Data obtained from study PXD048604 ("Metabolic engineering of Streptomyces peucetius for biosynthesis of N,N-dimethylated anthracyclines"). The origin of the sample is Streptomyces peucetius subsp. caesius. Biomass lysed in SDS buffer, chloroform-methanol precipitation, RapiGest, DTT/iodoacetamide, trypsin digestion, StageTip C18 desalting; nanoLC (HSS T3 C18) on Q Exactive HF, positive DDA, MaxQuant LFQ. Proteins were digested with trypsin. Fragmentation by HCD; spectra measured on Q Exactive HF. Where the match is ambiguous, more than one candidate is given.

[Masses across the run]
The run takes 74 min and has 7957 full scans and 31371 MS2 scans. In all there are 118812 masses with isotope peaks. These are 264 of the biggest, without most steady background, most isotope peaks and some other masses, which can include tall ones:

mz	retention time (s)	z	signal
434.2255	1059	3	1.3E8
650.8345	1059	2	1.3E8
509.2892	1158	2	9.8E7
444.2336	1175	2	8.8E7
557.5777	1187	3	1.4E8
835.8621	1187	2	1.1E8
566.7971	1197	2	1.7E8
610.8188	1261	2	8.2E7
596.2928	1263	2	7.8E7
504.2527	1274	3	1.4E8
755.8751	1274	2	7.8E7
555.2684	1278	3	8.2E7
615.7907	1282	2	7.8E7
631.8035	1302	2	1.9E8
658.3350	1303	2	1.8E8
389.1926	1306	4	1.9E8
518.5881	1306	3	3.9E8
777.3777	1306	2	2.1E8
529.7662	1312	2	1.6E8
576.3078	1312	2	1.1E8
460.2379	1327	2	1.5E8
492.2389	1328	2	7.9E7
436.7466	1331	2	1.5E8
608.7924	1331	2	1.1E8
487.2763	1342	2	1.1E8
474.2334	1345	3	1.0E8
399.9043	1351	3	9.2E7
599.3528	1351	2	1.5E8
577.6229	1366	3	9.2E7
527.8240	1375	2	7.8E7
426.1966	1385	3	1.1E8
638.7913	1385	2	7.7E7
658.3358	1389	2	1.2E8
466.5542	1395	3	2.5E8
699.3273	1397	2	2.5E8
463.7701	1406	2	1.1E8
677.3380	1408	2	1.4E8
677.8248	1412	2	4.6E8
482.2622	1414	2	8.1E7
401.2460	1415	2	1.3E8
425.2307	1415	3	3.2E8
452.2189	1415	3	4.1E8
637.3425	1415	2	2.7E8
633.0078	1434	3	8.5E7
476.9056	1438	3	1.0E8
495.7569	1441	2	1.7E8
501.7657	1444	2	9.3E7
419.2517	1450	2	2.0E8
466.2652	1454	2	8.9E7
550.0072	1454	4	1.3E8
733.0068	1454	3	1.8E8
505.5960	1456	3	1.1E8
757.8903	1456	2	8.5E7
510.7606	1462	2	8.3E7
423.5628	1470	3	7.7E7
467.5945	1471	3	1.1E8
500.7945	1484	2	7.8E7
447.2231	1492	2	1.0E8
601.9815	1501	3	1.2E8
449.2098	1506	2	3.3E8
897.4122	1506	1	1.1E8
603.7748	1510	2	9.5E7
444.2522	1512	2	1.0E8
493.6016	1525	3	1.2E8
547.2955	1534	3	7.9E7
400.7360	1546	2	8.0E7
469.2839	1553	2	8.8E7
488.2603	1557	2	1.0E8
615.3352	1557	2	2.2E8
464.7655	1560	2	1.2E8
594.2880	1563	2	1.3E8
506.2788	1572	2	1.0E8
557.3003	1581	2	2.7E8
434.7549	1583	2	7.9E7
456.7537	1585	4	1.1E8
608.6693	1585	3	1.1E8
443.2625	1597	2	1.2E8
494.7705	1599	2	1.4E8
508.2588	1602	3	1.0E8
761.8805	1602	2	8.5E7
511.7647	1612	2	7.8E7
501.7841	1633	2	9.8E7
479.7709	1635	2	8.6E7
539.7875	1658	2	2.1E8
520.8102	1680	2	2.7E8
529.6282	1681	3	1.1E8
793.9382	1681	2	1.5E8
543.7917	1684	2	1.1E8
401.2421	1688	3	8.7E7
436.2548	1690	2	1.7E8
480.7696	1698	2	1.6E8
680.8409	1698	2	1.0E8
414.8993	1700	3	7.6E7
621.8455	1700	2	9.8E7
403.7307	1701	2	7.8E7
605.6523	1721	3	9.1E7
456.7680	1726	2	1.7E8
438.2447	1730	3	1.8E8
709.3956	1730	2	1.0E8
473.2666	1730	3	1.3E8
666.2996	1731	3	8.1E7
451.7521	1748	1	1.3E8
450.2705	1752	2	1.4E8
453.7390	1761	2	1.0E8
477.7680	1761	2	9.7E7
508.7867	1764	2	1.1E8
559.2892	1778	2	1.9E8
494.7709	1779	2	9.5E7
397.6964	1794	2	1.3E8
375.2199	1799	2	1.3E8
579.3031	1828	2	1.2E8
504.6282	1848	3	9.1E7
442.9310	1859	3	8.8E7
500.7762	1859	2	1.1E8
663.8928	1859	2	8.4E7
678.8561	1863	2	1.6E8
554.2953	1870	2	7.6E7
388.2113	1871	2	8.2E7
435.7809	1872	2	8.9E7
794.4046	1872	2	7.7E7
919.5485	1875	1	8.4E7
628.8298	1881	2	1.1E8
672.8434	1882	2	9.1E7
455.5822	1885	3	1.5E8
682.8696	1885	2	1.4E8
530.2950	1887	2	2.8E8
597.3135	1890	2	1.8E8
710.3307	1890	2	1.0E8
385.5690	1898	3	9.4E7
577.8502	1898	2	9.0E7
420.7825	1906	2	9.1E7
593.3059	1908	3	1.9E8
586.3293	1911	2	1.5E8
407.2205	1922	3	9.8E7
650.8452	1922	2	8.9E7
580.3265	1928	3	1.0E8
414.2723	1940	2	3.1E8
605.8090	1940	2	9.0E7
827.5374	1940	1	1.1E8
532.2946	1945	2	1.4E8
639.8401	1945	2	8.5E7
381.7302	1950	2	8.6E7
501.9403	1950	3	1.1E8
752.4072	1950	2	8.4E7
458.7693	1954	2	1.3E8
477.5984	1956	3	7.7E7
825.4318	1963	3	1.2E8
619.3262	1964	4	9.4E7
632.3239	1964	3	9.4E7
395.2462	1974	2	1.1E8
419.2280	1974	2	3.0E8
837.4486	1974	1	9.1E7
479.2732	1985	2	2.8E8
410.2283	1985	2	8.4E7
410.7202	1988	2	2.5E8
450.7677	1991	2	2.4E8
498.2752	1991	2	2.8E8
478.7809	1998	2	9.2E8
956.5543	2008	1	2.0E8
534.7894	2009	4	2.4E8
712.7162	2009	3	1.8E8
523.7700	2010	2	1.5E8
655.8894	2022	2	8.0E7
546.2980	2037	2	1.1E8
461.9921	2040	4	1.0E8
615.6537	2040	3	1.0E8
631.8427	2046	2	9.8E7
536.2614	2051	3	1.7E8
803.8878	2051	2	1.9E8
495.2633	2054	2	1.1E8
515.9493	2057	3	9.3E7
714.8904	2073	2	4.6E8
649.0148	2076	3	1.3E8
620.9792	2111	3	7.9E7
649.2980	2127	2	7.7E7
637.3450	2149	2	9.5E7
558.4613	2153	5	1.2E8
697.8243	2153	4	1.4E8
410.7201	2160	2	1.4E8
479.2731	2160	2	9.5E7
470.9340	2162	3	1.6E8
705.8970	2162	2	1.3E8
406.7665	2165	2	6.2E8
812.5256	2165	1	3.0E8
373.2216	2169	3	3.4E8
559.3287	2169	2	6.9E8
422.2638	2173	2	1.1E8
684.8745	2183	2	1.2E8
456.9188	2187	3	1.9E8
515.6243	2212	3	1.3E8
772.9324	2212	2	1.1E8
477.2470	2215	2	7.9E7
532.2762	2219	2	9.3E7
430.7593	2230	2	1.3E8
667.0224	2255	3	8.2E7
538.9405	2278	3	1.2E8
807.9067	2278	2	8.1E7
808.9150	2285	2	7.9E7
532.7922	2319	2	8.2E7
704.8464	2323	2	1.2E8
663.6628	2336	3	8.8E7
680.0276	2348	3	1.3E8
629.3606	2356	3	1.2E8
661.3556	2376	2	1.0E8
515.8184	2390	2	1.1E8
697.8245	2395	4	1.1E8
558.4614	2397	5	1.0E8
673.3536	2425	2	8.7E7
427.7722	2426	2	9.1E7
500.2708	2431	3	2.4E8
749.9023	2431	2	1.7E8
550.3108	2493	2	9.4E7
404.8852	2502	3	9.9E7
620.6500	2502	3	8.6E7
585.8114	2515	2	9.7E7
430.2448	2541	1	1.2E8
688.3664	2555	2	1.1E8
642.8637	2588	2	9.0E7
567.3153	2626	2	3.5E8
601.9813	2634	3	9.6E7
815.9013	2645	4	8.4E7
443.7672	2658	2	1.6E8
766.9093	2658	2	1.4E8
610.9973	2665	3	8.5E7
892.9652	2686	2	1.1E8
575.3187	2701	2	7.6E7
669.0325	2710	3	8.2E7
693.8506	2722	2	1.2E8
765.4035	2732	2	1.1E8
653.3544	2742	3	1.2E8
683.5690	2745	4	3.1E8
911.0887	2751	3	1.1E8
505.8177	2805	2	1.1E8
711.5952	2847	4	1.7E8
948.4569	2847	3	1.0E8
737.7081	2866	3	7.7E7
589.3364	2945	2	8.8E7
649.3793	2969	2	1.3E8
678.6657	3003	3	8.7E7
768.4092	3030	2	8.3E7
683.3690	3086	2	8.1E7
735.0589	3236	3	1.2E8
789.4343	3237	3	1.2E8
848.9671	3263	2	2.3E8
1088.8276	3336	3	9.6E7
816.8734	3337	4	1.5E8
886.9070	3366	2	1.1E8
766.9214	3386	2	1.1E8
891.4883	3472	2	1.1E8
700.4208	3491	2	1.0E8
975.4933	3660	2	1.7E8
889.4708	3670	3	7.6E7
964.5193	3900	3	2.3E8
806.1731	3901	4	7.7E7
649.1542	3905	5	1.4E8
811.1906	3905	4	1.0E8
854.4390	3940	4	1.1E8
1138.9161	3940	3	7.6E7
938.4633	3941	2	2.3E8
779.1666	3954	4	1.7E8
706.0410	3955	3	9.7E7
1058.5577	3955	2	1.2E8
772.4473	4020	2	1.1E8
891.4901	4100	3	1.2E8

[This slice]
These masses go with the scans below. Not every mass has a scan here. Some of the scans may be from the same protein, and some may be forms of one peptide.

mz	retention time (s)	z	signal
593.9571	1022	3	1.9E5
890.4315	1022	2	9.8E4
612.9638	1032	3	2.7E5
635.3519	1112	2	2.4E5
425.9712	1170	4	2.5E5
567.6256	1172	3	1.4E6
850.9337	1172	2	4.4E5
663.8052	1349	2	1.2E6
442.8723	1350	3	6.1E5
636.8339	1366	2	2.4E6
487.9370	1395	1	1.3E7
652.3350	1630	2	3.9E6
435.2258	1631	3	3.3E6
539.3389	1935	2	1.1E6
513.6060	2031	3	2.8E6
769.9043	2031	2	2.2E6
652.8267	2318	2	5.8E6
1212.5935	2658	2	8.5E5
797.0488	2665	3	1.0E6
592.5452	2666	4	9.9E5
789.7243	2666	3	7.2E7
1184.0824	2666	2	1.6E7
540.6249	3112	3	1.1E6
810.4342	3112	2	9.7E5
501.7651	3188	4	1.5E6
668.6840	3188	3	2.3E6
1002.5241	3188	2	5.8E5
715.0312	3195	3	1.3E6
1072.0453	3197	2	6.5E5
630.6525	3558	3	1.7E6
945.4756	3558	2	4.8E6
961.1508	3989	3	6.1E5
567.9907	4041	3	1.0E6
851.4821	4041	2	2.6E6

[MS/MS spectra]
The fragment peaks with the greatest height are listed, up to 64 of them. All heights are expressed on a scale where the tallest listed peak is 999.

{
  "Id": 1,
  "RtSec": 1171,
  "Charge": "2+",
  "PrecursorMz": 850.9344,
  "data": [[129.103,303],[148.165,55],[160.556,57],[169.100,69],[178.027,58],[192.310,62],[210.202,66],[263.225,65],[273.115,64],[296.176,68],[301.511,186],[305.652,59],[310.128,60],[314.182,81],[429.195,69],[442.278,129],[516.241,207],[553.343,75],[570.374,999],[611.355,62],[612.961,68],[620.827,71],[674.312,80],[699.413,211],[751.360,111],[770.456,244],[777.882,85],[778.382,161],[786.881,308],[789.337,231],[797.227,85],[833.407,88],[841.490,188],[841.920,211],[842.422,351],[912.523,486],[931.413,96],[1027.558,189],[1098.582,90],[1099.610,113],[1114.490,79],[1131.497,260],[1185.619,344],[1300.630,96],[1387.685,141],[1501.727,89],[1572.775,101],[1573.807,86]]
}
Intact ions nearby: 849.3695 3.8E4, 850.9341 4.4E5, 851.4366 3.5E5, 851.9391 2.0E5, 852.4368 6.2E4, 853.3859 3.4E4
Marked peaks: 570.374 is y5, 699.413 is y6, 770.456 is y7, 841.490 is y8, 912.523 is y9, 1027.558 is y10, 1098.582 is y11, 1185.619 is y12, 1300.630 is y13, 1387.685 is y14, 1501.727 is y15, 751.360 is y15(2+), 1572.775 is y16, 786.881 is y16(2+), 314.182 is b3, 516.241 is b5, 674.312 is b7, 789.337 is b8, 931.413 is b10, 1131.497 is b12, 777.882 is b16(2+), 129.103 is y1-H2O, 553.343 is y5-NH3, 778.382 is y16-NH3(2+), 296.176 is b3-H2O, 841.920 is p-H2O(2+), 842.422 is p-NH3(2+)
Peptide: KANSDSADAAAEPGRLK
Chance of being right: 99%
Other candidates: none in contention
Protein: DUF4191 domain-containing protein (OGH68_09685, A0ABY6I4H3)

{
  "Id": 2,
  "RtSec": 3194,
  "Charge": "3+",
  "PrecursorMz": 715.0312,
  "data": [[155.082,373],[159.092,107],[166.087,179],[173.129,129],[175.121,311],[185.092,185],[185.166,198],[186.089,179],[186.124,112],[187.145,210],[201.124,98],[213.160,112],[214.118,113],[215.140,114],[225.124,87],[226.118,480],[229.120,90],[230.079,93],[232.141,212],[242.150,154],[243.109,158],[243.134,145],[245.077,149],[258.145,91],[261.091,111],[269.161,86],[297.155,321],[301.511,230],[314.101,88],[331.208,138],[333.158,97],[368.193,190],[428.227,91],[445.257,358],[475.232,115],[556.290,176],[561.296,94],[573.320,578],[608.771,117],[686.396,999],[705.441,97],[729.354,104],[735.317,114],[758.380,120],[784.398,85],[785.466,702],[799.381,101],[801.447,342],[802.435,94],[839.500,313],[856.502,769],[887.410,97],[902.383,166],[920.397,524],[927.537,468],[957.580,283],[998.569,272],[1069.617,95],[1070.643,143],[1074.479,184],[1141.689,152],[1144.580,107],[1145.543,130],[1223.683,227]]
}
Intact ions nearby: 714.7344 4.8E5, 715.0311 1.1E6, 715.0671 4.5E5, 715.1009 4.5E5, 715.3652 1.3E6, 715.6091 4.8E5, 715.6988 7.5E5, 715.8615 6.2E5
Marked peaks: 175.121 is y1, 232.141 is y2, 331.208 is y3, 445.257 is y4, 573.320 is y5, 686.396 is y6, 785.466 is y7, 856.502 is y8, 927.537 is y9, 998.569 is y10, 1069.617 is y11, 1223.683 is y13, 475.232 is b5, 735.317 is b7, 920.397 is b9, 1074.479 is b11, 428.227 is y4-NH3, 556.290 is y5-NH3, 902.383 is b9-H2O, 155.082 is PG internal, 185.166 is VL-CO internal, 186.089 is GQ internal, 186.124 is NV-CO internal, 213.160 is VL internal, 214.118 is NV internal, 226.118 is QP internal, 242.150 is LQ internal, 243.109 is QN internal, 261.091 is ME internal, 297.155 is PGAA internal, 333.158 is FGQ internal, 368.193 is PGAAA internal
Peptide: AAFGQMEGQPGAAAAVLQNVGR
Chance of being right: 99%
Other candidates: none in contention
Protein: DUF4191 domain-containing protein (OGH68_09685, A0ABY6I4H3)

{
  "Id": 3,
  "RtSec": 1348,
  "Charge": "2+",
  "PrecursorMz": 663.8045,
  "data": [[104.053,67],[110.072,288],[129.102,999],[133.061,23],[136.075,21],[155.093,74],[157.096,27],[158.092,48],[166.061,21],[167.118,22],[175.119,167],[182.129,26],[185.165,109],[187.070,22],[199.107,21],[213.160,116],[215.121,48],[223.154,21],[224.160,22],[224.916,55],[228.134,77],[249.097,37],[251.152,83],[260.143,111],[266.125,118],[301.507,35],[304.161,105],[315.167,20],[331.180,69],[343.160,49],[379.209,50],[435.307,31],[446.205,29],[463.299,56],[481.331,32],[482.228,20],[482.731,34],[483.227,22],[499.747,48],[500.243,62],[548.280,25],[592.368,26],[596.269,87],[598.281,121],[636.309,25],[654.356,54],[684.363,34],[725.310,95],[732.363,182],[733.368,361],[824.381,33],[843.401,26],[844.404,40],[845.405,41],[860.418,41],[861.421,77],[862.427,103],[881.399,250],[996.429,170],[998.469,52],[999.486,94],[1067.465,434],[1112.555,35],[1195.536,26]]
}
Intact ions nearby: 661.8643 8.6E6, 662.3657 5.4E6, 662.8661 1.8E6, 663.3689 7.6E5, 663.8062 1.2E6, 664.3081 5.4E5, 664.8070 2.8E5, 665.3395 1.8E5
Marked peaks: 175.119 is y1, 304.161 is y2, 596.269 is y4, 725.310 is y5, 824.381 is y6, 881.399 is y7, 996.429 is y8, 1067.465 is y9, 598.281 is y10(2+), 260.143 is b2, 331.180 is b3, 446.205 is b4, 158.092 is y1-NH3, 315.167 is KAD internal, 343.160 is ADGV internal, 104.053 is imm. M, 136.075 is imm. Y
Peptide: MKADGVEYEER
Chance of being right: 99%
Other candidates: none in contention
Protein: DUF3516 domain-containing protein (OGH68_04570, A0ABY6I1G1)

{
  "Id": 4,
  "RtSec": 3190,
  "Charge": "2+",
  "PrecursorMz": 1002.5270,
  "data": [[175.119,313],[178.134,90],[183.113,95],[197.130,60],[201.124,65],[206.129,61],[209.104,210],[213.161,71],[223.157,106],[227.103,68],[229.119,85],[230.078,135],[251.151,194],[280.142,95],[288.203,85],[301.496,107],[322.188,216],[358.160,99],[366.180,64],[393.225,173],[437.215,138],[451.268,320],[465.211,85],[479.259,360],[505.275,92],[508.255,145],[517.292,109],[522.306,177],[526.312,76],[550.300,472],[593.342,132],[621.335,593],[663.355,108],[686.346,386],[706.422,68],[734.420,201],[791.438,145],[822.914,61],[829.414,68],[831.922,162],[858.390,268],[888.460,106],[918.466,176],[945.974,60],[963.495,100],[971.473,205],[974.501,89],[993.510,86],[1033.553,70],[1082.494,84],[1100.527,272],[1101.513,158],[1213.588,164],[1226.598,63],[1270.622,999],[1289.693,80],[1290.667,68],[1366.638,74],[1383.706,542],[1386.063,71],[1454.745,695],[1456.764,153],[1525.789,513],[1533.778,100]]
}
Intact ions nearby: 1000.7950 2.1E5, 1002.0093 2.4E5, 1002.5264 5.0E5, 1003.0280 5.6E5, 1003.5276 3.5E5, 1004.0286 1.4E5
Marked peaks: 175.119 is y1, 288.203 is y2, 526.312 is y4, 686.346 is y5, 858.390 is y7, 971.473 is y8, 1100.527 is y9, 1213.588 is y10, 1270.622 is y11, 1383.706 is y12, 1454.745 is y13, 1525.789 is y14, 831.922 is y15(2+), 888.460 is y16(2+), 945.974 is y17(2+), 229.119 is b2, 479.259 is b4, 550.300 is b5, 621.335 is b6, 734.420 is b7, 791.438 is b8, 517.292 is b10(2+), 1082.494 is y9-H2O, 822.914 is y15-H2O(2+), 593.342 is b12-H2O(2+), 201.124 is a2, 451.268 is a4, 522.306 is a5, 706.422 is a7, 993.510 is p-H2O(2+), 209.104 is HA internal, 223.157 is LH-CO internal, 251.151 is LH internal, 280.142 is HAA internal, 322.188 is LHA internal, 366.180 is DLH internal, 393.225 is LHAA internal, 437.215 is DLHA internal
Peptide: LDLHAALGLELGDC[Carbamidomethyl]HTIR
Chance of being right: 99%
Other candidates: none in contention

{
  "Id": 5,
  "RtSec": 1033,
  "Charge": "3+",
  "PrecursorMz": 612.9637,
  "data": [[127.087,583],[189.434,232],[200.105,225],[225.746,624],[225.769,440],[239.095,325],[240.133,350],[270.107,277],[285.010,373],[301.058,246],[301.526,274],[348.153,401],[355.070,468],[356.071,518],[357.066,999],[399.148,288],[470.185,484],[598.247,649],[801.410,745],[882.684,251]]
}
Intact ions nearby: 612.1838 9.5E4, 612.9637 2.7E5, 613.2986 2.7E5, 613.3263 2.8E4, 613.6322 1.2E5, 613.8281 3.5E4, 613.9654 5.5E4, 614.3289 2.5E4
Marked peaks: 801.410 is y7, 270.107 is b2, 399.148 is b3, 470.185 is b4, 598.247 is b5, 127.087 is a1, 240.133 is PAA internal
Peptide: [Carbamidomethyl]-PDEAQPAAAQPDQKADK
Chance of being right: 35%
Other candidates: none in contention

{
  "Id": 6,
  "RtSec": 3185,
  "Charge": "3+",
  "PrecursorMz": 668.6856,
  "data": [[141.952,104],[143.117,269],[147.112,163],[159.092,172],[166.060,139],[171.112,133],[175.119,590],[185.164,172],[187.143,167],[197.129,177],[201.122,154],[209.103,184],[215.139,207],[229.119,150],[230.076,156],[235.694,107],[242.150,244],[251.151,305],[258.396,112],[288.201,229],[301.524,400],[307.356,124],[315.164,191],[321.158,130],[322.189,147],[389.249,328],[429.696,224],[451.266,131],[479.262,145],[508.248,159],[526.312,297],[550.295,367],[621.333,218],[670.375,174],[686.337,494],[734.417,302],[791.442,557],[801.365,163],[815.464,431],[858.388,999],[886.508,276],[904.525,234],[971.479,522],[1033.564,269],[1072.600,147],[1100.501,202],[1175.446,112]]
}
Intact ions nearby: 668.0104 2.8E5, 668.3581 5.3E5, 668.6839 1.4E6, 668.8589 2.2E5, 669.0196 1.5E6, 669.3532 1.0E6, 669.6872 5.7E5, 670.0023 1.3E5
The same neutral mass as scan 4, at another charge and at about the same time. Shared peaks include that scan's b7, b8, y1, y2, y4, y5, y7 and y8.
Marked peaks: 175.119 is y1, 288.201 is y2, 389.249 is y3, 526.312 is y4, 686.337 is y5, 801.365 is y6, 858.388 is y7, 429.696 is y7(2+), 971.479 is y8, 1100.501 is y9, 229.119 is b2, 479.262 is b4, 550.295 is b5, 621.333 is b6, 734.417 is b7, 791.442 is b8, 904.525 is b9, 1033.564 is b10, 886.508 is b9-H2O, 201.122 is a2, 451.266 is a4, 143.117 is LG-CO internal, 171.112 is LG internal, 187.143 is TI-CO internal, 197.129 is TI-H2O internal, 209.103 is HA internal, 215.139 is TI internal, 242.150 is ALG internal, 251.151 is LH internal, 322.189 is LHA internal
Peptide: LDLHAALGLELGDC[Carbamidomethyl]HTIR
Chance of being right: 99%
Other candidates: none in contention

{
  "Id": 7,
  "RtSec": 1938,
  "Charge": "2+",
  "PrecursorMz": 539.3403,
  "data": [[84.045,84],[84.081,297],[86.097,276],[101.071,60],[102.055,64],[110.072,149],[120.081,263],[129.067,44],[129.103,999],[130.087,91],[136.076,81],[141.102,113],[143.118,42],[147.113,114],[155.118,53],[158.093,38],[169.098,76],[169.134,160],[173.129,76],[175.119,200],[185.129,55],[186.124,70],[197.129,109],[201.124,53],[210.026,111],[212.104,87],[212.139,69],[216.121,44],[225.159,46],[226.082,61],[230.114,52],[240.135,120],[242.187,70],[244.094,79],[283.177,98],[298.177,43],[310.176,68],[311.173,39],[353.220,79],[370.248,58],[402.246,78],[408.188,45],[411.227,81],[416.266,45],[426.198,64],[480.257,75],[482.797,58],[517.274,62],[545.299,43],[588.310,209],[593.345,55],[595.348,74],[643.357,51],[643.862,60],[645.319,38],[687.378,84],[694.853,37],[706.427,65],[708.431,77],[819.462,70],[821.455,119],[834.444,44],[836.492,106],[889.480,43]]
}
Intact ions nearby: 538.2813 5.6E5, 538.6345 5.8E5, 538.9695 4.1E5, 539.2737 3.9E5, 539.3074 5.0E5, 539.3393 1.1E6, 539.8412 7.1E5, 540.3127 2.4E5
Marked peaks: 147.113 is y1, 310.176 is y2, 411.227 is y3, 595.348 is y5, 298.177 is y5(2+), 708.431 is y6, 836.492 is y7, 482.797 is y8(2+), 242.187 is b2, 370.248 is b3, 129.103 is y1-H2O, 130.087 is y1-NH3, 819.462 is y7-NH3, 225.159 is b2-NH3, 353.220 is b3-NH3, 84.045 is imm. Q-NH3, 84.081 is imm. K-NH3, 86.097 is imm. L/I, 101.071 is imm. Q, 136.076 is imm. Y
Peptide: LKQIALTYK
Chance of being right: 99%
Other candidates: none in contention
Protein: DUF4191 domain-containing protein (OGH68_09685, A0ABY6I4H3)

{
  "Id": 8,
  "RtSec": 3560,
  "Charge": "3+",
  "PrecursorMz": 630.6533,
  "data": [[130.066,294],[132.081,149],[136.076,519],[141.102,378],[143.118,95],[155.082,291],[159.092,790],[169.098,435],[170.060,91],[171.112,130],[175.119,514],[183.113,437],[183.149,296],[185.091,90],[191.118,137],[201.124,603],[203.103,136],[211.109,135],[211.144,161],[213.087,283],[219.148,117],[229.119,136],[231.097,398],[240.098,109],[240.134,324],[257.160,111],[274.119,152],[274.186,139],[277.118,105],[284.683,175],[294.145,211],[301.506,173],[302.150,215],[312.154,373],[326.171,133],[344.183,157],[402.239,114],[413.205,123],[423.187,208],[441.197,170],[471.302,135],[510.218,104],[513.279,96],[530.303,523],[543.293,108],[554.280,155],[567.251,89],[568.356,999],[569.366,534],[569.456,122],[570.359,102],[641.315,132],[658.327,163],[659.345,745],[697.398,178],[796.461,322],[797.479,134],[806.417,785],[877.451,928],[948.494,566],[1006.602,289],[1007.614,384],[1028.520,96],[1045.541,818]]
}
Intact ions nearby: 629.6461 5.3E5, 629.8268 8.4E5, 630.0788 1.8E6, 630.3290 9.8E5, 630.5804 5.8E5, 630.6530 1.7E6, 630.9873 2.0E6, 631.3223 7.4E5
Marked peaks: 175.119 is y1, 274.186 is y2, 530.303 is y4, 659.345 is y5, 806.417 is y6, 877.451 is y7, 948.494 is y8, 1045.541 is y9, 229.119 is b2, 257.160 is y2-NH3, 513.279 is y4-NH3, 1028.520 is y9-NH3, 211.109 is b2-H2O, 312.154 is b3-H2O, 441.197 is b4-H2O, 554.280 is b5-H2O, 641.315 is b6-H2O, 201.124 is a2, 141.102 is PA-CO internal, 169.098 is PA internal, 203.103 is TE-CO internal, 213.087 is TE-H2O internal, 231.097 is TE internal, 240.134 is PAA internal, 274.119 is SW internal, 277.118 is FE internal, 326.171 is TEL-H2O internal, 344.183 is TEL internal, 159.092 is imm. W
Peptide: EVTELSWPAAFEQQVR
Chance of being right: 99%
Other candidates: none in contention
Probable second peptide in the scan: SGYDGPYLPGFVAADPIVEPPAKR (4+), giving 471.302 is y4, 568.356 is y5, 697.398 is y6, 796.461 is y7, 1006.602 is y9

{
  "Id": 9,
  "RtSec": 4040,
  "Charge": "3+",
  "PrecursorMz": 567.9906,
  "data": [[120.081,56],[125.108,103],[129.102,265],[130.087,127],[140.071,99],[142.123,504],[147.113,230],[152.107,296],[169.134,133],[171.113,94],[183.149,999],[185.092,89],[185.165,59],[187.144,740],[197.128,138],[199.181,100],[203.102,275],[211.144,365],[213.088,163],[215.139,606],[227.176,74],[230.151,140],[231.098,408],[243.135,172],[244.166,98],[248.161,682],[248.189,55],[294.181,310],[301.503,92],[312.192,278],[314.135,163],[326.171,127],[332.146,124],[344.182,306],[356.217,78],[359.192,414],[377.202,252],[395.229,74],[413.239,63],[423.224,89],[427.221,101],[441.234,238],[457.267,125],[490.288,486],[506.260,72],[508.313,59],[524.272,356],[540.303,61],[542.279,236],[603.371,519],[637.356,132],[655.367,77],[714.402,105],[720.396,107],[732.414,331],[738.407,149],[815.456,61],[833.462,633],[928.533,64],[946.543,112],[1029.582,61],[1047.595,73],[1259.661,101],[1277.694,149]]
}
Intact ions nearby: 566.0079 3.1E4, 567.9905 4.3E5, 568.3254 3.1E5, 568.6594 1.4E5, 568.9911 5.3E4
Marked peaks: 147.113 is y1, 248.161 is y2, 377.202 is y3, 490.288 is y4, 603.371 is y5, 732.414 is y6, 833.462 is y7, 946.543 is y8, 1047.595 is y9, 1277.694 is y11, 215.139 is b2, 312.192 is b3, 655.367 is b6, 129.102 is y1-H2O, 130.087 is y1-NH3, 230.151 is y2-H2O, 359.192 is y3-H2O, 714.402 is y6-H2O, 815.456 is y7-H2O, 928.533 is y8-H2O, 1029.582 is y9-H2O, 197.128 is b2-H2O, 294.181 is b3-H2O, 508.313 is b5-H2O, 637.356 is b6-H2O, 738.407 is b7-H2O, 187.144 is a2, 183.149 is PI-CO internal, 199.181 is LL-CO internal, 203.102 is TE-CO internal, 211.144 is PI internal, 213.088 is TE-H2O internal, 227.176 is LL internal, 231.098 is TE internal, 243.135 is EL internal, 314.135 is TET-H2O internal, 326.171 is ITE-H2O internal, 332.146 is TET internal, 344.182 is ITE internal, 356.217 is ELL internal, 413.239 is TPIT internal, 441.234 is PITE internal, 457.267 is LTEL internal, 542.279 is PITET internal
Peptide: LTPITETLTELLETK
Chance of being right: 99%
Other candidates: none in contention
Protein: DUF3516 domain-containing protein (OGH68_04570, A0ABY6I1G1)

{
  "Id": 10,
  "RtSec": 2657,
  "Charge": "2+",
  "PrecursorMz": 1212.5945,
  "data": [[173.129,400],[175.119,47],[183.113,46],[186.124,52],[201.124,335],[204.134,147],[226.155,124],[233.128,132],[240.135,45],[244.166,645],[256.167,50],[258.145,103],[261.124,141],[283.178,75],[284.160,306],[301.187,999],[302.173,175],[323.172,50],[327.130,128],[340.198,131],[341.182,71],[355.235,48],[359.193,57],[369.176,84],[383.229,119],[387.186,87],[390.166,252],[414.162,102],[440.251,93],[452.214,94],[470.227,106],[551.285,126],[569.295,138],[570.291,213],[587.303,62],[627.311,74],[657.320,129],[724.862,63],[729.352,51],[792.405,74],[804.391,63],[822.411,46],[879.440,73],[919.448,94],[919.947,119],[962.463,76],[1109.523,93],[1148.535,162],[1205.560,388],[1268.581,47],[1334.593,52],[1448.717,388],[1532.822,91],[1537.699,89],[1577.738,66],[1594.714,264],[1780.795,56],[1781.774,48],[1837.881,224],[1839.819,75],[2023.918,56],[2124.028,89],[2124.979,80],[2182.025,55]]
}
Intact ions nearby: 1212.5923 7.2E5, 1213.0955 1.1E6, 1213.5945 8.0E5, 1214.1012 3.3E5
Marked peaks: 244.166 is y2, 359.193 is y3, 570.291 is y5, 657.320 is y6, 804.391 is y7, 962.463 is y9, 1109.523 is y10, 1448.717 is y13, 724.862 is y13(2+), 1837.881 is y16, 919.448 is y16(2+), 2023.918 is y18, 201.124 is b2, 302.173 is b3, 587.303 is b6, 226.155 is y2-H2O, 341.182 is y3-H2O, 183.113 is b2-H2O, 284.160 is b3-H2O, 383.229 is b4-H2O, 440.251 is b5-H2O, 569.295 is b6-H2O, 173.129 is a2, 233.128 is PY-CO internal, 240.135 is TVG-H2O internal, 258.145 is TVG internal, 261.124 is PY internal, 327.130 is PND internal, 340.198 is PGK[Carbamidomethyl] internal, 387.186 is TVGE internal, 390.166 is EPY internal, 414.162 is SPND internal, 729.352 is PYEPGK[Carbamidomethyl] internal, 919.947 is y16(2+) isotope
Peptide: TVTVGEPYEPGK[Carbamidomethyl]FSAFSPNDPK
Chance of being right: 70%
Other candidates: none in contention

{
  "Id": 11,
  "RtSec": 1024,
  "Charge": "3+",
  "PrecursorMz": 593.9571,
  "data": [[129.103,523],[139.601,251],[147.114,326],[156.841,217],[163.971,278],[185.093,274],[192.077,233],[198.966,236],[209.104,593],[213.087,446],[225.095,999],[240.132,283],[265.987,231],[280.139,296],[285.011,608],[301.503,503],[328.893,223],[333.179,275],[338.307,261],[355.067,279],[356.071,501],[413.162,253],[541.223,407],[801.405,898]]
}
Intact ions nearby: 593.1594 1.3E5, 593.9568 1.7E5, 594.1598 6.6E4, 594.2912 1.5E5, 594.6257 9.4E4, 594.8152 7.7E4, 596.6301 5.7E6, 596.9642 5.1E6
Marked peaks: 147.114 is y1, 333.179 is y3, 801.405 is y7, 213.087 is b2, 413.162 is b4, 541.223 is b5, 129.103 is y1-H2O, 185.093 is a2, 240.132 is PAA internal
Peptide: PDEAQPAAAQPDQKADK
Chance of being right: 90%
Other candidates: none in contention

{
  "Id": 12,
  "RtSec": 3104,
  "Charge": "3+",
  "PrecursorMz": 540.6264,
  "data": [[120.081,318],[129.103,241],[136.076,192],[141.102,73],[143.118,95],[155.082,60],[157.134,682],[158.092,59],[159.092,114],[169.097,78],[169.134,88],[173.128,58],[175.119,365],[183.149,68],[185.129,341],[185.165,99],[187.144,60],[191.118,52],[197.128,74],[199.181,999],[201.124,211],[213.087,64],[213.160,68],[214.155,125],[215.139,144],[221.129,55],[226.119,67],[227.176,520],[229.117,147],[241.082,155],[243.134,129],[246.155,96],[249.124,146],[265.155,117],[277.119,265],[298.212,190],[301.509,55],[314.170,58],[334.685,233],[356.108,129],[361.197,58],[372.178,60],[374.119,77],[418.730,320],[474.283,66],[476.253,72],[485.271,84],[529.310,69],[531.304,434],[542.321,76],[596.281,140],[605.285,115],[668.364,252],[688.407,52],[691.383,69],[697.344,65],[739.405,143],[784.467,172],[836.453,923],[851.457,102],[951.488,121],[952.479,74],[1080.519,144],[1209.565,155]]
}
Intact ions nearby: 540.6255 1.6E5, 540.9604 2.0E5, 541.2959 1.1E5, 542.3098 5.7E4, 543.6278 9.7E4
Marked peaks: 175.119 is y1, 361.197 is y2, 474.283 is y3, 531.304 is y4, 668.364 is y5, 334.685 is y5(2+), 739.405 is y6, 836.453 is y7, 418.730 is y7(2+), 951.488 is y8, 1080.519 is y9, 1209.565 is y10, 605.285 is y10(2+), 697.344 is y12(2+), 227.176 is b2, 298.212 is b3, 158.092 is y1-NH3, 596.281 is y10-H2O(2+), 199.181 is a2, 141.102 is PA-CO internal, 157.134 is LA-CO internal, 169.097 is PA internal, 185.129 is LA internal, 213.087 is DP internal, 215.139 is IE-CO internal, 243.134 is IE internal, 314.170 is AIE internal, 356.108 is EED-H2O internal, 372.178 is IEE internal, 374.119 is EED internal, 159.092 is imm. W
Peptide: LLAIEEDPAHGLWR
Chance of being right: 99%
Other candidates: none in contention
Protein: DUF3516 domain-containing protein (OGH68_04570, A0ABY6I1G1)

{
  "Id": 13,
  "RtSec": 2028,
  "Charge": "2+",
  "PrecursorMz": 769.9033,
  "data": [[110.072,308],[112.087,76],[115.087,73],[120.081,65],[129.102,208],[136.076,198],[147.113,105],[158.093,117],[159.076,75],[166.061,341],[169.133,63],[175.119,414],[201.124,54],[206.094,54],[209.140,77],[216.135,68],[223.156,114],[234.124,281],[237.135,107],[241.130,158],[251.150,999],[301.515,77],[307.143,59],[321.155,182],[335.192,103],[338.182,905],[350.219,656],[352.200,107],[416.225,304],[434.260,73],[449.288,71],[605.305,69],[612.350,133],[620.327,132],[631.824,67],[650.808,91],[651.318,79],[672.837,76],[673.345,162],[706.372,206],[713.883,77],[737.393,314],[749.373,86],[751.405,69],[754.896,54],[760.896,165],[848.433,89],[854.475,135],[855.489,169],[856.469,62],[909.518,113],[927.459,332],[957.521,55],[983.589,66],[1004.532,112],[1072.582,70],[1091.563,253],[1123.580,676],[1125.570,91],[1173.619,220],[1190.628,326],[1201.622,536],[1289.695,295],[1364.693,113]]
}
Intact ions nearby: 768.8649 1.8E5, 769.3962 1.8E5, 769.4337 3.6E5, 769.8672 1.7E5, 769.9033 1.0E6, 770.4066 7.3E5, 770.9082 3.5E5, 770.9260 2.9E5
Marked peaks: 175.119 is y1, 338.182 is y2, 927.459 is y7, 1123.580 is y9, 159.076 is b2, 416.225 is b4, 612.350 is b6, 909.518 is b9, 1072.582 is b10, 1201.622 is b11, 1364.693 is b12, 158.093 is y1-NH3, 321.155 is y2-NH3, 631.824 is y10-NH3(2+), 760.896 is p-H2O(2+), 112.087 is imm. R-NH3, 136.076 is imm. Y
Peptide: SATRPVPLSYEYR
Chance of being right: 99%
Other candidates: none in contention
Protein: DUF3516 domain-containing protein (OGH68_04570, A0ABY6I1G1)
Probable second peptide in the scan: IHVVSGVVEGEVSTK (2+), giving 147.113 is y1, 251.150 is b2, 335.192 is y3, 350.219 is b3, 434.260 is y4, 449.288 is b4, 620.327 is y6, 749.373 is y7, 848.433 is y8, 1004.532 is y10, 1091.563 is y11, 1190.628 is y12, 1289.695 is y13

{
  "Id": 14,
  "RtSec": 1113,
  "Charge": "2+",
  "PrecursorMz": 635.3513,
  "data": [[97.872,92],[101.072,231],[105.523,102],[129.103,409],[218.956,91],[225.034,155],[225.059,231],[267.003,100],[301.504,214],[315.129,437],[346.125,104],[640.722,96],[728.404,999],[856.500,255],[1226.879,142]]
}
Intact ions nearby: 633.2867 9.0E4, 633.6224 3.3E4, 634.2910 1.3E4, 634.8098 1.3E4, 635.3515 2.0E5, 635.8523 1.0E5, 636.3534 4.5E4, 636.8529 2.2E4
Marked peaks: 728.404 is y7, 856.500 is y8, 315.129 is b3, 101.072 is imm. Q
Peptide: ADQVKPVTANAR
Chance of being right: 90%
Other candidates: none in contention
Protein: DUF3516 domain-containing protein (OGH68_04570, A0ABY6I1G1)

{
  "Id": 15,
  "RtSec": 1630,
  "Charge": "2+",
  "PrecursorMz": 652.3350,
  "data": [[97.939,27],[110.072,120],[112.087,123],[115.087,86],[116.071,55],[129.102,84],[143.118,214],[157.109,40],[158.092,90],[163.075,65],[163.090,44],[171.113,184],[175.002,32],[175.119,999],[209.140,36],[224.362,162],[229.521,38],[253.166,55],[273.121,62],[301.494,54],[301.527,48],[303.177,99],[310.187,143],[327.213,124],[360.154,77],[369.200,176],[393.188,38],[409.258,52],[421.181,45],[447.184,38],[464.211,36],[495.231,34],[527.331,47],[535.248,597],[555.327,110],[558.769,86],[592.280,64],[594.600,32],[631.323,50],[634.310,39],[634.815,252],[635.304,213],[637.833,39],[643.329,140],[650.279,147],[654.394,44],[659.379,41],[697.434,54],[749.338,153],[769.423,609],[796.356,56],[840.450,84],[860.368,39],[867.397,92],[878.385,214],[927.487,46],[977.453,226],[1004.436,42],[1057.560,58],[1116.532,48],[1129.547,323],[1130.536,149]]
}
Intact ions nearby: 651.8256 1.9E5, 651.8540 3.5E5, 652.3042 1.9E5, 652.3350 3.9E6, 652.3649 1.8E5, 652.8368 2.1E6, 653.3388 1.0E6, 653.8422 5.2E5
Marked peaks: 175.119 is y1, 464.211 is y4, 535.248 is y5, 650.279 is y6, 749.338 is y7, 878.385 is y8, 977.453 is y9, 171.113 is b2, 327.213 is b3, 555.327 is b5, 654.394 is b6, 769.423 is b7, 840.450 is b8, 927.487 is b9, 1129.547 is b11, 157.109 is y1-H2O, 158.092 is y1-NH3, 273.121 is y2-NH3, 360.154 is y3-NH3, 447.184 is y4-NH3, 860.368 is y8-H2O, 1116.532 is y10-NH3, 558.769 is y10-NH3(2+), 310.187 is b3-NH3, 409.258 is b4-NH3, 143.118 is a2, 527.331 is a5, 643.329 is p-H2O(2+), 112.087 is imm. R-NH3
Peptide: GLRVEVDASSDR
Chance of being right: 99%
Other candidates: none in contention

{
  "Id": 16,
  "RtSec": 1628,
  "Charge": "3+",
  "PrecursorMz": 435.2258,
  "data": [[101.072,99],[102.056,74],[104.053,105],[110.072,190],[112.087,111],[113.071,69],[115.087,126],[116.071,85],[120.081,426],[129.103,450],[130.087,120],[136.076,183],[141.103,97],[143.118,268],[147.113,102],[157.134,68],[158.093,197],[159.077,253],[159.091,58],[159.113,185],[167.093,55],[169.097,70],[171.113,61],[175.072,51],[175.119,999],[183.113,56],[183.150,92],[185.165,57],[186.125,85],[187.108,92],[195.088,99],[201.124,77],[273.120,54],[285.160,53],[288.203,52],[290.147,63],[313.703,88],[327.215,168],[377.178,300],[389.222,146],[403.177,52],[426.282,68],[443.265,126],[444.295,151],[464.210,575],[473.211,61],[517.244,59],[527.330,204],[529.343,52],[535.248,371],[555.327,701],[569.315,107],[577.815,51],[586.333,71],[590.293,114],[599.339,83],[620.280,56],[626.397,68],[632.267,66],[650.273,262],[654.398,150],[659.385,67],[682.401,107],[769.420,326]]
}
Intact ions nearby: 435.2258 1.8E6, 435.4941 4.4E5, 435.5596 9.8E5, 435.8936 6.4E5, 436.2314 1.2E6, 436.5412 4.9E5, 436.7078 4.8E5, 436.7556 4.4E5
Same neutral mass as scan 15, at another charge and at about the same time. The peaks in common include scan 15's b3, b5, b6, b7, y1, y4, y5 and y6.
Marked peaks: 175.119 is y1, 290.147 is y2, 377.178 is y3, 464.210 is y4, 535.248 is y5, 650.273 is y6, 171.113 is b2, 327.215 is b3, 426.282 is b4, 555.327 is b5, 654.398 is b6, 769.420 is b7, 158.093 is y1-NH3, 273.120 is y2-NH3, 632.267 is y6-H2O, 143.118 is a2, 527.330 is a5, 626.397 is a6, 159.077 is AS internal, 175.072 is SS internal, 102.056 is imm. E, 112.087 is imm. R-NH3
Peptide: GLRVEVDASSDR
Chance of being right: 99%
Other candidates: none in contention

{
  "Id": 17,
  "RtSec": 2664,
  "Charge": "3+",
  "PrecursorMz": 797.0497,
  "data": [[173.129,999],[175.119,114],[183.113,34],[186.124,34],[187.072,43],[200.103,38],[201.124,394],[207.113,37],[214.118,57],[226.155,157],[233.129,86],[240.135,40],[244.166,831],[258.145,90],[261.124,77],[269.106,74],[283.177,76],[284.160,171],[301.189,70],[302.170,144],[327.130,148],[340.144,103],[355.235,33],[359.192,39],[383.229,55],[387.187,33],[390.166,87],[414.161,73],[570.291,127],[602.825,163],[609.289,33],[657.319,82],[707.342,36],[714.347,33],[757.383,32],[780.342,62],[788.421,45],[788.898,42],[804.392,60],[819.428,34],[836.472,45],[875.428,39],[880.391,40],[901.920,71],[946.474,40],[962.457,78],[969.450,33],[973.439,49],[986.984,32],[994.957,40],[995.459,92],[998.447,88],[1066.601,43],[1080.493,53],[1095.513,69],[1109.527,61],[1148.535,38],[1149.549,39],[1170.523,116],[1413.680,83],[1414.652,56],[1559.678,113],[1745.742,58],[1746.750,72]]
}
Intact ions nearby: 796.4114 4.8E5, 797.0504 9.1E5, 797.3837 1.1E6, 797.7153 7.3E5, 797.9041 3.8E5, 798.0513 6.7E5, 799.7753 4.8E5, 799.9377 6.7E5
Marked peaks: 244.166 is y2, 359.192 is y3, 570.291 is y5, 657.319 is y6, 804.392 is y7, 875.428 is y8, 962.457 is y9, 1109.527 is y10, 901.920 is y16(2+), 994.957 is y18(2+), 201.124 is b2, 302.170 is b3, 998.447 is b9, 1095.513 is b10, 714.347 is b13(2+), 226.155 is y2-H2O, 183.113 is b2-H2O, 284.160 is b3-H2O, 383.229 is b4-H2O, 173.129 is a2, 186.124 is GK internal, 187.072 is GE internal, 233.129 is PY-CO internal, 240.135 is TVG-H2O internal, 258.145 is TVG internal, 261.124 is PY internal, 283.177 is PGK internal, 327.130 is PND internal, 387.187 is TVGE internal, 390.166 is EPY internal, 414.161 is SPND internal, 995.459 is y18(2+) isotope
Peptide: TVTVGEPYEPGKFSAFSPNDPK with a sodium ion in place of a proton (+21.982 Da); the site is not settled
Chance of being right: 90%
Other candidates: none in contention

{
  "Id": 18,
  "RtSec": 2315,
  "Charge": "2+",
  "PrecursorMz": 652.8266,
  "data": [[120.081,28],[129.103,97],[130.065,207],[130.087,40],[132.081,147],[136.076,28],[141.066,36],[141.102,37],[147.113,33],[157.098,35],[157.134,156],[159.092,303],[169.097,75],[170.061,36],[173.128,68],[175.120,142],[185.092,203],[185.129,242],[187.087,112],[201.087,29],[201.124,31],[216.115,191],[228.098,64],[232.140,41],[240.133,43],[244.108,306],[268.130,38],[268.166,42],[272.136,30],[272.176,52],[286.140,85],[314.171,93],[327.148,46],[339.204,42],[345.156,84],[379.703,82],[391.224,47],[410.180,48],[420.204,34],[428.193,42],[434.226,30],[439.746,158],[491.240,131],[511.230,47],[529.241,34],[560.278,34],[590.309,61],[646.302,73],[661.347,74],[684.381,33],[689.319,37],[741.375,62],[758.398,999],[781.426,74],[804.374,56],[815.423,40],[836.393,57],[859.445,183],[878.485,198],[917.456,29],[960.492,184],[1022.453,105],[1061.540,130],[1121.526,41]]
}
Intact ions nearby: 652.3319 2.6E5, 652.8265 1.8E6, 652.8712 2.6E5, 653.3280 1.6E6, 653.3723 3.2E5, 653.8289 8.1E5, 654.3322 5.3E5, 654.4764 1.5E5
Marked peaks: 175.120 is y1, 420.204 is y3, 491.240 is y4, 590.309 is y5, 661.347 is y6, 758.398 is y7, 379.703 is y7(2+), 859.445 is y8, 960.492 is y9, 1061.540 is y10, 244.108 is b2, 345.156 is b3, 272.136 is y2-NH3, 741.375 is y7-NH3, 327.148 is b3-H2O, 428.193 is b4-H2O, 529.241 is b5-H2O, 216.115 is a2, 141.102 is PA-CO internal, 169.097 is PA internal, 268.166 is PAV internal, 339.204 is PAVA internal, 159.092 is imm. W
Peptide: GWTTTPAVAMNR
Chance of being right: 99%
Other candidates: none in contention
Protein: DUF4191 domain-containing protein (OGH68_09685, A0ABY6I4H3)
Probable second peptide in the scan: ALVGEFEQAEGR (2+), giving 185.129 is b2, 232.140 is y2, 560.278 is y5, 689.319 is y6, 836.393 is y7, 1022.453 is y9, 1121.526 is y10

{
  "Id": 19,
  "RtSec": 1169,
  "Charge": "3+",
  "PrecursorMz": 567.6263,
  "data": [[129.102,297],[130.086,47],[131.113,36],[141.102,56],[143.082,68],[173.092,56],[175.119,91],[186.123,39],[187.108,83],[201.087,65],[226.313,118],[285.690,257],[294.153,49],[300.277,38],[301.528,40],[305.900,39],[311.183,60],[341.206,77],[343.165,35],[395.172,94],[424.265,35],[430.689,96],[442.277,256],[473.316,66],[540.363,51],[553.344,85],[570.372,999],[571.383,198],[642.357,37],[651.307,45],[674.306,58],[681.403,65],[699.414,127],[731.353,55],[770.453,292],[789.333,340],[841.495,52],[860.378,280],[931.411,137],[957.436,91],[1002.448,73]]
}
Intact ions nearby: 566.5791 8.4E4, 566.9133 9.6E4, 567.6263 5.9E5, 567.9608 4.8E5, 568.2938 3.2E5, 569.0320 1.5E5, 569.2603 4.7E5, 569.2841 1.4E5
Same neutral mass as scan 1, at another charge and at about the same time. Shared peaks include scan 1's b7, b8, b10, y5, y6, y7 and y8.
Marked peaks: 473.316 is y4, 570.372 is y5, 285.690 is y5(2+), 699.414 is y6, 770.453 is y7, 841.495 is y8, 674.306 is b7, 789.333 is b8, 395.172 is b8(2+), 860.378 is b9, 430.689 is b9(2+), 931.411 is b10, 1002.448 is b11, 129.102 is y1-H2O, 130.086 is y1-NH3, 553.344 is y5-NH3, 681.403 is y6-H2O, 341.206 is y6-H2O(2+), 143.082 is AA internal, 173.092 is AE-CO internal, 201.087 is AE internal, 311.183 is PGR internal, 424.265 is PGRL internal
Peptide: KANSDSADAAAEPGRLK
Chance of being right: 90%
Other candidates: none in contention
Protein: DUF4191 domain-containing protein (OGH68_09685, A0ABY6I4H3)

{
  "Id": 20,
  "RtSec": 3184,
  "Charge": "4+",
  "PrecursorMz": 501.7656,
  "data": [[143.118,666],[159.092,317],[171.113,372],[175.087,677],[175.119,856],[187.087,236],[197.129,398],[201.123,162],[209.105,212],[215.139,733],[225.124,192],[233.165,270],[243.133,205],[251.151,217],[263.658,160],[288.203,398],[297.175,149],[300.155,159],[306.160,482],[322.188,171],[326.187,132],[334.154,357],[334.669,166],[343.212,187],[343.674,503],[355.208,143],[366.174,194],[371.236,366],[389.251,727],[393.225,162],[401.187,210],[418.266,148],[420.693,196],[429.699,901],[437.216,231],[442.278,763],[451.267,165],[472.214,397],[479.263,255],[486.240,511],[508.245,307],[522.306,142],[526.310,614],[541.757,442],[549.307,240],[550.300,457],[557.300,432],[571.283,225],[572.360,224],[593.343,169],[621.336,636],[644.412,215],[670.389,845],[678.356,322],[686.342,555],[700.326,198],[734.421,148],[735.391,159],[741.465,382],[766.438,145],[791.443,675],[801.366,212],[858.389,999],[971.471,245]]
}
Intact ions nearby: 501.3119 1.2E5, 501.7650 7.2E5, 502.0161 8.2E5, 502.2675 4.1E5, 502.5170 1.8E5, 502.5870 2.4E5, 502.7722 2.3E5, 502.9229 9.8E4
The same neutral mass as scan 6, at another charge and at about the same time. Shared peaks include scan 6's y2, y3, y4, y5, y6, y7, y7(2+) and y8.
Marked peaks: 175.119 is y1, 288.203 is y2, 389.251 is y3, 526.310 is y4, 263.658 is y4(2+), 686.342 is y5, 343.674 is y5(2+), 801.366 is y6, 401.187 is y6(2+), 858.389 is y7, 429.699 is y7(2+), 971.471 is y8, 486.240 is y8(2+), 479.263 is b4, 550.300 is b5, 621.336 is b6, 734.421 is b7, 791.443 is b8, 371.236 is y3-H2O, 334.669 is y5-H2O(2+), 420.693 is y7-H2O(2+), 541.757 is y9-H2O(2+), 201.123 is a2, 451.267 is a4, 522.306 is a5, 593.343 is a6, 143.118 is LG-CO internal, 171.113 is LG internal, 197.129 is TI-H2O internal, 209.105 is HA internal, 215.139 is TI internal, 225.124 is LE-H2O internal, 243.133 is LE internal, 251.151 is LH internal, 300.155 is GLE internal, 322.188 is LHA internal, 393.225 is LHAA internal, 437.216 is DLHA internal
Peptide: LDLHAALGLELGDC[Carbamidomethyl]HTIR
Chance of being right: 99%
Other candidates: none in contention
Probable second peptide in the scan: RADEVEAWMASLK (3+), giving 418.266 is y4, 472.214 is b4, 549.307 is y5, 571.283 is b5, 700.326 is b6, 735.391 is y6

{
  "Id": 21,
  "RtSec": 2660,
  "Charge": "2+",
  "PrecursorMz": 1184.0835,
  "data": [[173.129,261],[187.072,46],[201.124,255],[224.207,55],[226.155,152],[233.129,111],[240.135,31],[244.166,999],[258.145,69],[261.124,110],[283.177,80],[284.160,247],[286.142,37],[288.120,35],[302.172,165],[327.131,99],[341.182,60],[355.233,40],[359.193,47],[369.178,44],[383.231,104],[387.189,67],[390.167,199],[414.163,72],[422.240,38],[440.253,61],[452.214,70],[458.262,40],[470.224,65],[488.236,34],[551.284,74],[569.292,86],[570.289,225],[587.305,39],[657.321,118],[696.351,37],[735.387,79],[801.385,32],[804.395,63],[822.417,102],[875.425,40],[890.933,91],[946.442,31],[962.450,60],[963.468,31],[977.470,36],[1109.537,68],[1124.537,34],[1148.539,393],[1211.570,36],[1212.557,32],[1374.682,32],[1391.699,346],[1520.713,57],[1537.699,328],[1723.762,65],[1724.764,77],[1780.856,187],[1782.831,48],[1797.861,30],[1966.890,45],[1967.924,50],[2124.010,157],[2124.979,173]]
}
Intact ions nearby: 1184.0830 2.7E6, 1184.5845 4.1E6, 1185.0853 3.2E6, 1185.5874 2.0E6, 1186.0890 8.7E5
Compared with scan 17, the neutral mass is about 21.97 Da lighter. The peaks in common include that scan's b3, y2, y3, y5, y6, y7, y8 and y10. Moved by the same mass, divided by the ion's charge: scan 17's y16(2+) to 890.933.
Marked peaks: 244.166 is y2, 359.193 is y3, 570.289 is y5, 657.321 is y6, 804.395 is y7, 875.425 is y8, 1109.537 is y10, 1391.699 is y13, 696.351 is y13(2+), 1780.856 is y16, 890.933 is y16(2+), 201.124 is b2, 302.172 is b3, 458.262 is b5, 587.305 is b6, 1797.861 is b17, 2124.010 is b20, 226.155 is y2-H2O, 341.182 is y3-H2O, 1374.682 is y13-NH3, 946.442 is y17-H2O(2+), 284.160 is b3-H2O, 383.231 is b4-H2O, 440.253 is b5-H2O, 569.292 is b6-H2O, 173.129 is a2, 187.072 is GE internal, 233.129 is PY-CO internal, 240.135 is TVG-H2O internal, 258.145 is TVG internal, 261.124 is PY internal, 283.177 is PGK internal, 286.142 is VGE internal, 327.131 is PND internal, 387.189 is TVGE internal, 390.167 is EPY internal, 414.163 is SPND internal
Peptide: TVTVGEPYEPGKFSAFSPNDPK
Chance of being right: 99%
Other candidates: none in contention

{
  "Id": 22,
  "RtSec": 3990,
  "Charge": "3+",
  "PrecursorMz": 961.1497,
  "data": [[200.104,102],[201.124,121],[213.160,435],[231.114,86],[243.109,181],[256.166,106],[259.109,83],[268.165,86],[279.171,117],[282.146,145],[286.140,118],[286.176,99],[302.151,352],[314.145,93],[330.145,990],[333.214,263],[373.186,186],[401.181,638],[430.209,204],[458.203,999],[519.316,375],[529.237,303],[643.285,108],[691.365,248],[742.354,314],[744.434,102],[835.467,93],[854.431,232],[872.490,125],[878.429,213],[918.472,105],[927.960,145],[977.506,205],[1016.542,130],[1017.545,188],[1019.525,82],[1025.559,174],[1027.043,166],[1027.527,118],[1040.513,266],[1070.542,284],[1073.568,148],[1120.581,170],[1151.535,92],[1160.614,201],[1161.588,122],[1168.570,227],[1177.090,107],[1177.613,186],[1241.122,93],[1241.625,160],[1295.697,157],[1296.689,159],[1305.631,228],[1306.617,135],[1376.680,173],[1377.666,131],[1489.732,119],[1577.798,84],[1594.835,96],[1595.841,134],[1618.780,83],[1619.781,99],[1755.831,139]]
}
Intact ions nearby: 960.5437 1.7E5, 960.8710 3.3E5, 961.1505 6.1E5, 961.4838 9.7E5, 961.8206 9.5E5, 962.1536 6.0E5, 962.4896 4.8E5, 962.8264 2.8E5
Marked peaks: 333.214 is y3, 519.316 is y5, 691.365 is y7, 854.431 is y8, 1040.513 is y9, 1168.570 is y10, 1305.631 is y11, 1376.680 is y12, 1489.732 is y13, 1618.780 is y14, 1755.831 is y15, 878.429 is y15(2+), 927.960 is y16(2+), 977.506 is y17(2+), 1027.043 is y18(2+), 1070.542 is y19(2+), 1177.090 is y21(2+), 1241.122 is y23(2+), 259.109 is b2, 330.145 is b3, 401.181 is b4, 458.203 is b5, 529.237 is b6, 643.285 is b7, 742.354 is b8, 1027.527 is b11, 1151.535 is y10-NH3, 231.114 is a2, 302.151 is a3, 373.186 is a4, 430.209 is a5, 200.104 is AAG internal, 243.109 is GAN internal, 268.165 is VSV-H2O internal, 286.176 is VSV internal, 314.145 is AGAN internal, 1241.625 is y23(2+) isotope, 1619.781 is y14 isotope
Peptide: [Gln->pyro-Glu]-QFAAGANVSVVVHELAHQWYGDSVSVK
Chance of being right: 99%
Other candidates: none in contention

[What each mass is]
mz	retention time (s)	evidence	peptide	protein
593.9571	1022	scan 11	PDEAQPAAAQPDQKADK	-
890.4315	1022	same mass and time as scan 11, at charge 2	PDEAQPAAAQPDQKADK	-
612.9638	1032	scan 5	[Carbamidomethyl]-PDEAQPAAAQPDQKADK (only a guess)	-
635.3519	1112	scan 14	ADQVKPVTANAR	DUF3516 domain-containing protein (A0ABY6I1G1)
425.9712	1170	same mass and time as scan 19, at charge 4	KANSDSADAAAEPGRLK	DUF4191 domain-containing protein (A0ABY6I4H3)
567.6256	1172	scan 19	KANSDSADAAAEPGRLK	DUF4191 domain-containing protein (A0ABY6I4H3)
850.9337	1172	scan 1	KANSDSADAAAEPGRLK	DUF4191 domain-containing protein (A0ABY6I4H3)
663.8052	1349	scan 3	MKADGVEYEER	DUF3516 domain-containing protein (A0ABY6I1G1)
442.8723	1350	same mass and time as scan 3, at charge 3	MKADGVEYEER	DUF3516 domain-containing protein (A0ABY6I1G1)
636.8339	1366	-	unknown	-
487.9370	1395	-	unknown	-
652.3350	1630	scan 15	GLRVEVDASSDR	-
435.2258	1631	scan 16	GLRVEVDASSDR	-
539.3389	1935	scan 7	LKQIALTYK	DUF4191 domain-containing protein (A0ABY6I4H3)
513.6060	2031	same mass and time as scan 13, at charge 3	SATRPVPLSYEYR	DUF3516 domain-containing protein (A0ABY6I1G1)
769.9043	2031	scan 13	SATRPVPLSYEYR	DUF3516 domain-containing protein (A0ABY6I1G1)
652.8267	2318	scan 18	GWTTTPAVAMNR	DUF4191 domain-containing protein (A0ABY6I4H3)
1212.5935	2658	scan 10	TVTVGEPYEPGK[Carbamidomethyl]FSAFSPNDPK (uncertain)	-
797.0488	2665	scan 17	TVTVGEPYEPGKFSAFSPNDPK with a sodium ion in place of a proton (+21.982 Da); the site is not settled	-
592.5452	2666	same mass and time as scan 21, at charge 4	TVTVGEPYEPGKFSAFSPNDPK	-
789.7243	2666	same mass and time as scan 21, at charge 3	TVTVGEPYEPGKFSAFSPNDPK	-
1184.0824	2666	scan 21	TVTVGEPYEPGKFSAFSPNDPK	-
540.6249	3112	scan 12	LLAIEEDPAHGLWR	DUF3516 domain-containing protein (A0ABY6I1G1)
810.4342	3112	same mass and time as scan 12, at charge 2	LLAIEEDPAHGLWR	DUF3516 domain-containing protein (A0ABY6I1G1)
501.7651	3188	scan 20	LDLHAALGLELGDC[Carbamidomethyl]HTIR	-
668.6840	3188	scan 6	LDLHAALGLELGDC[Carbamidomethyl]HTIR	-
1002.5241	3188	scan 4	LDLHAALGLELGDC[Carbamidomethyl]HTIR	-
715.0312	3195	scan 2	AAFGQMEGQPGAAAAVLQNVGR	DUF4191 domain-containing protein (A0ABY6I4H3)
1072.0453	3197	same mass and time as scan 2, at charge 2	AAFGQMEGQPGAAAAVLQNVGR	DUF4191 domain-containing protein (A0ABY6I4H3)
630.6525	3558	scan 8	EVTELSWPAAFEQQVR	-
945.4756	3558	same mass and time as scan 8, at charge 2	EVTELSWPAAFEQQVR	-
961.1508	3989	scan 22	[Gln->pyro-Glu]-QFAAGANVSVVVHELAHQWYGDSVSVK	-
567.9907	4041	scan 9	LTPITETLTELLETK	DUF3516 domain-containing protein (A0ABY6I1G1)
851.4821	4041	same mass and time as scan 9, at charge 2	LTPITETLTELLETK	DUF3516 domain-containing protein (A0ABY6I1G1)

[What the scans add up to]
- Scans 1, 2, 7, 18 and 19: 4 peptides of DUF4191 domain-containing protein (OGH68_09685, A0ABY6I4H3). These scans cover residues 4-27 and 87-120 of its 235 residues.
- Scans 3, 9, 12, 13 and 14: 5 peptides of DUF3516 domain-containing protein (OGH68_04570, A0ABY6I1G1). These scans cover residues 220-247, 586-596, 728-739 and 803-816 of its 857 residues.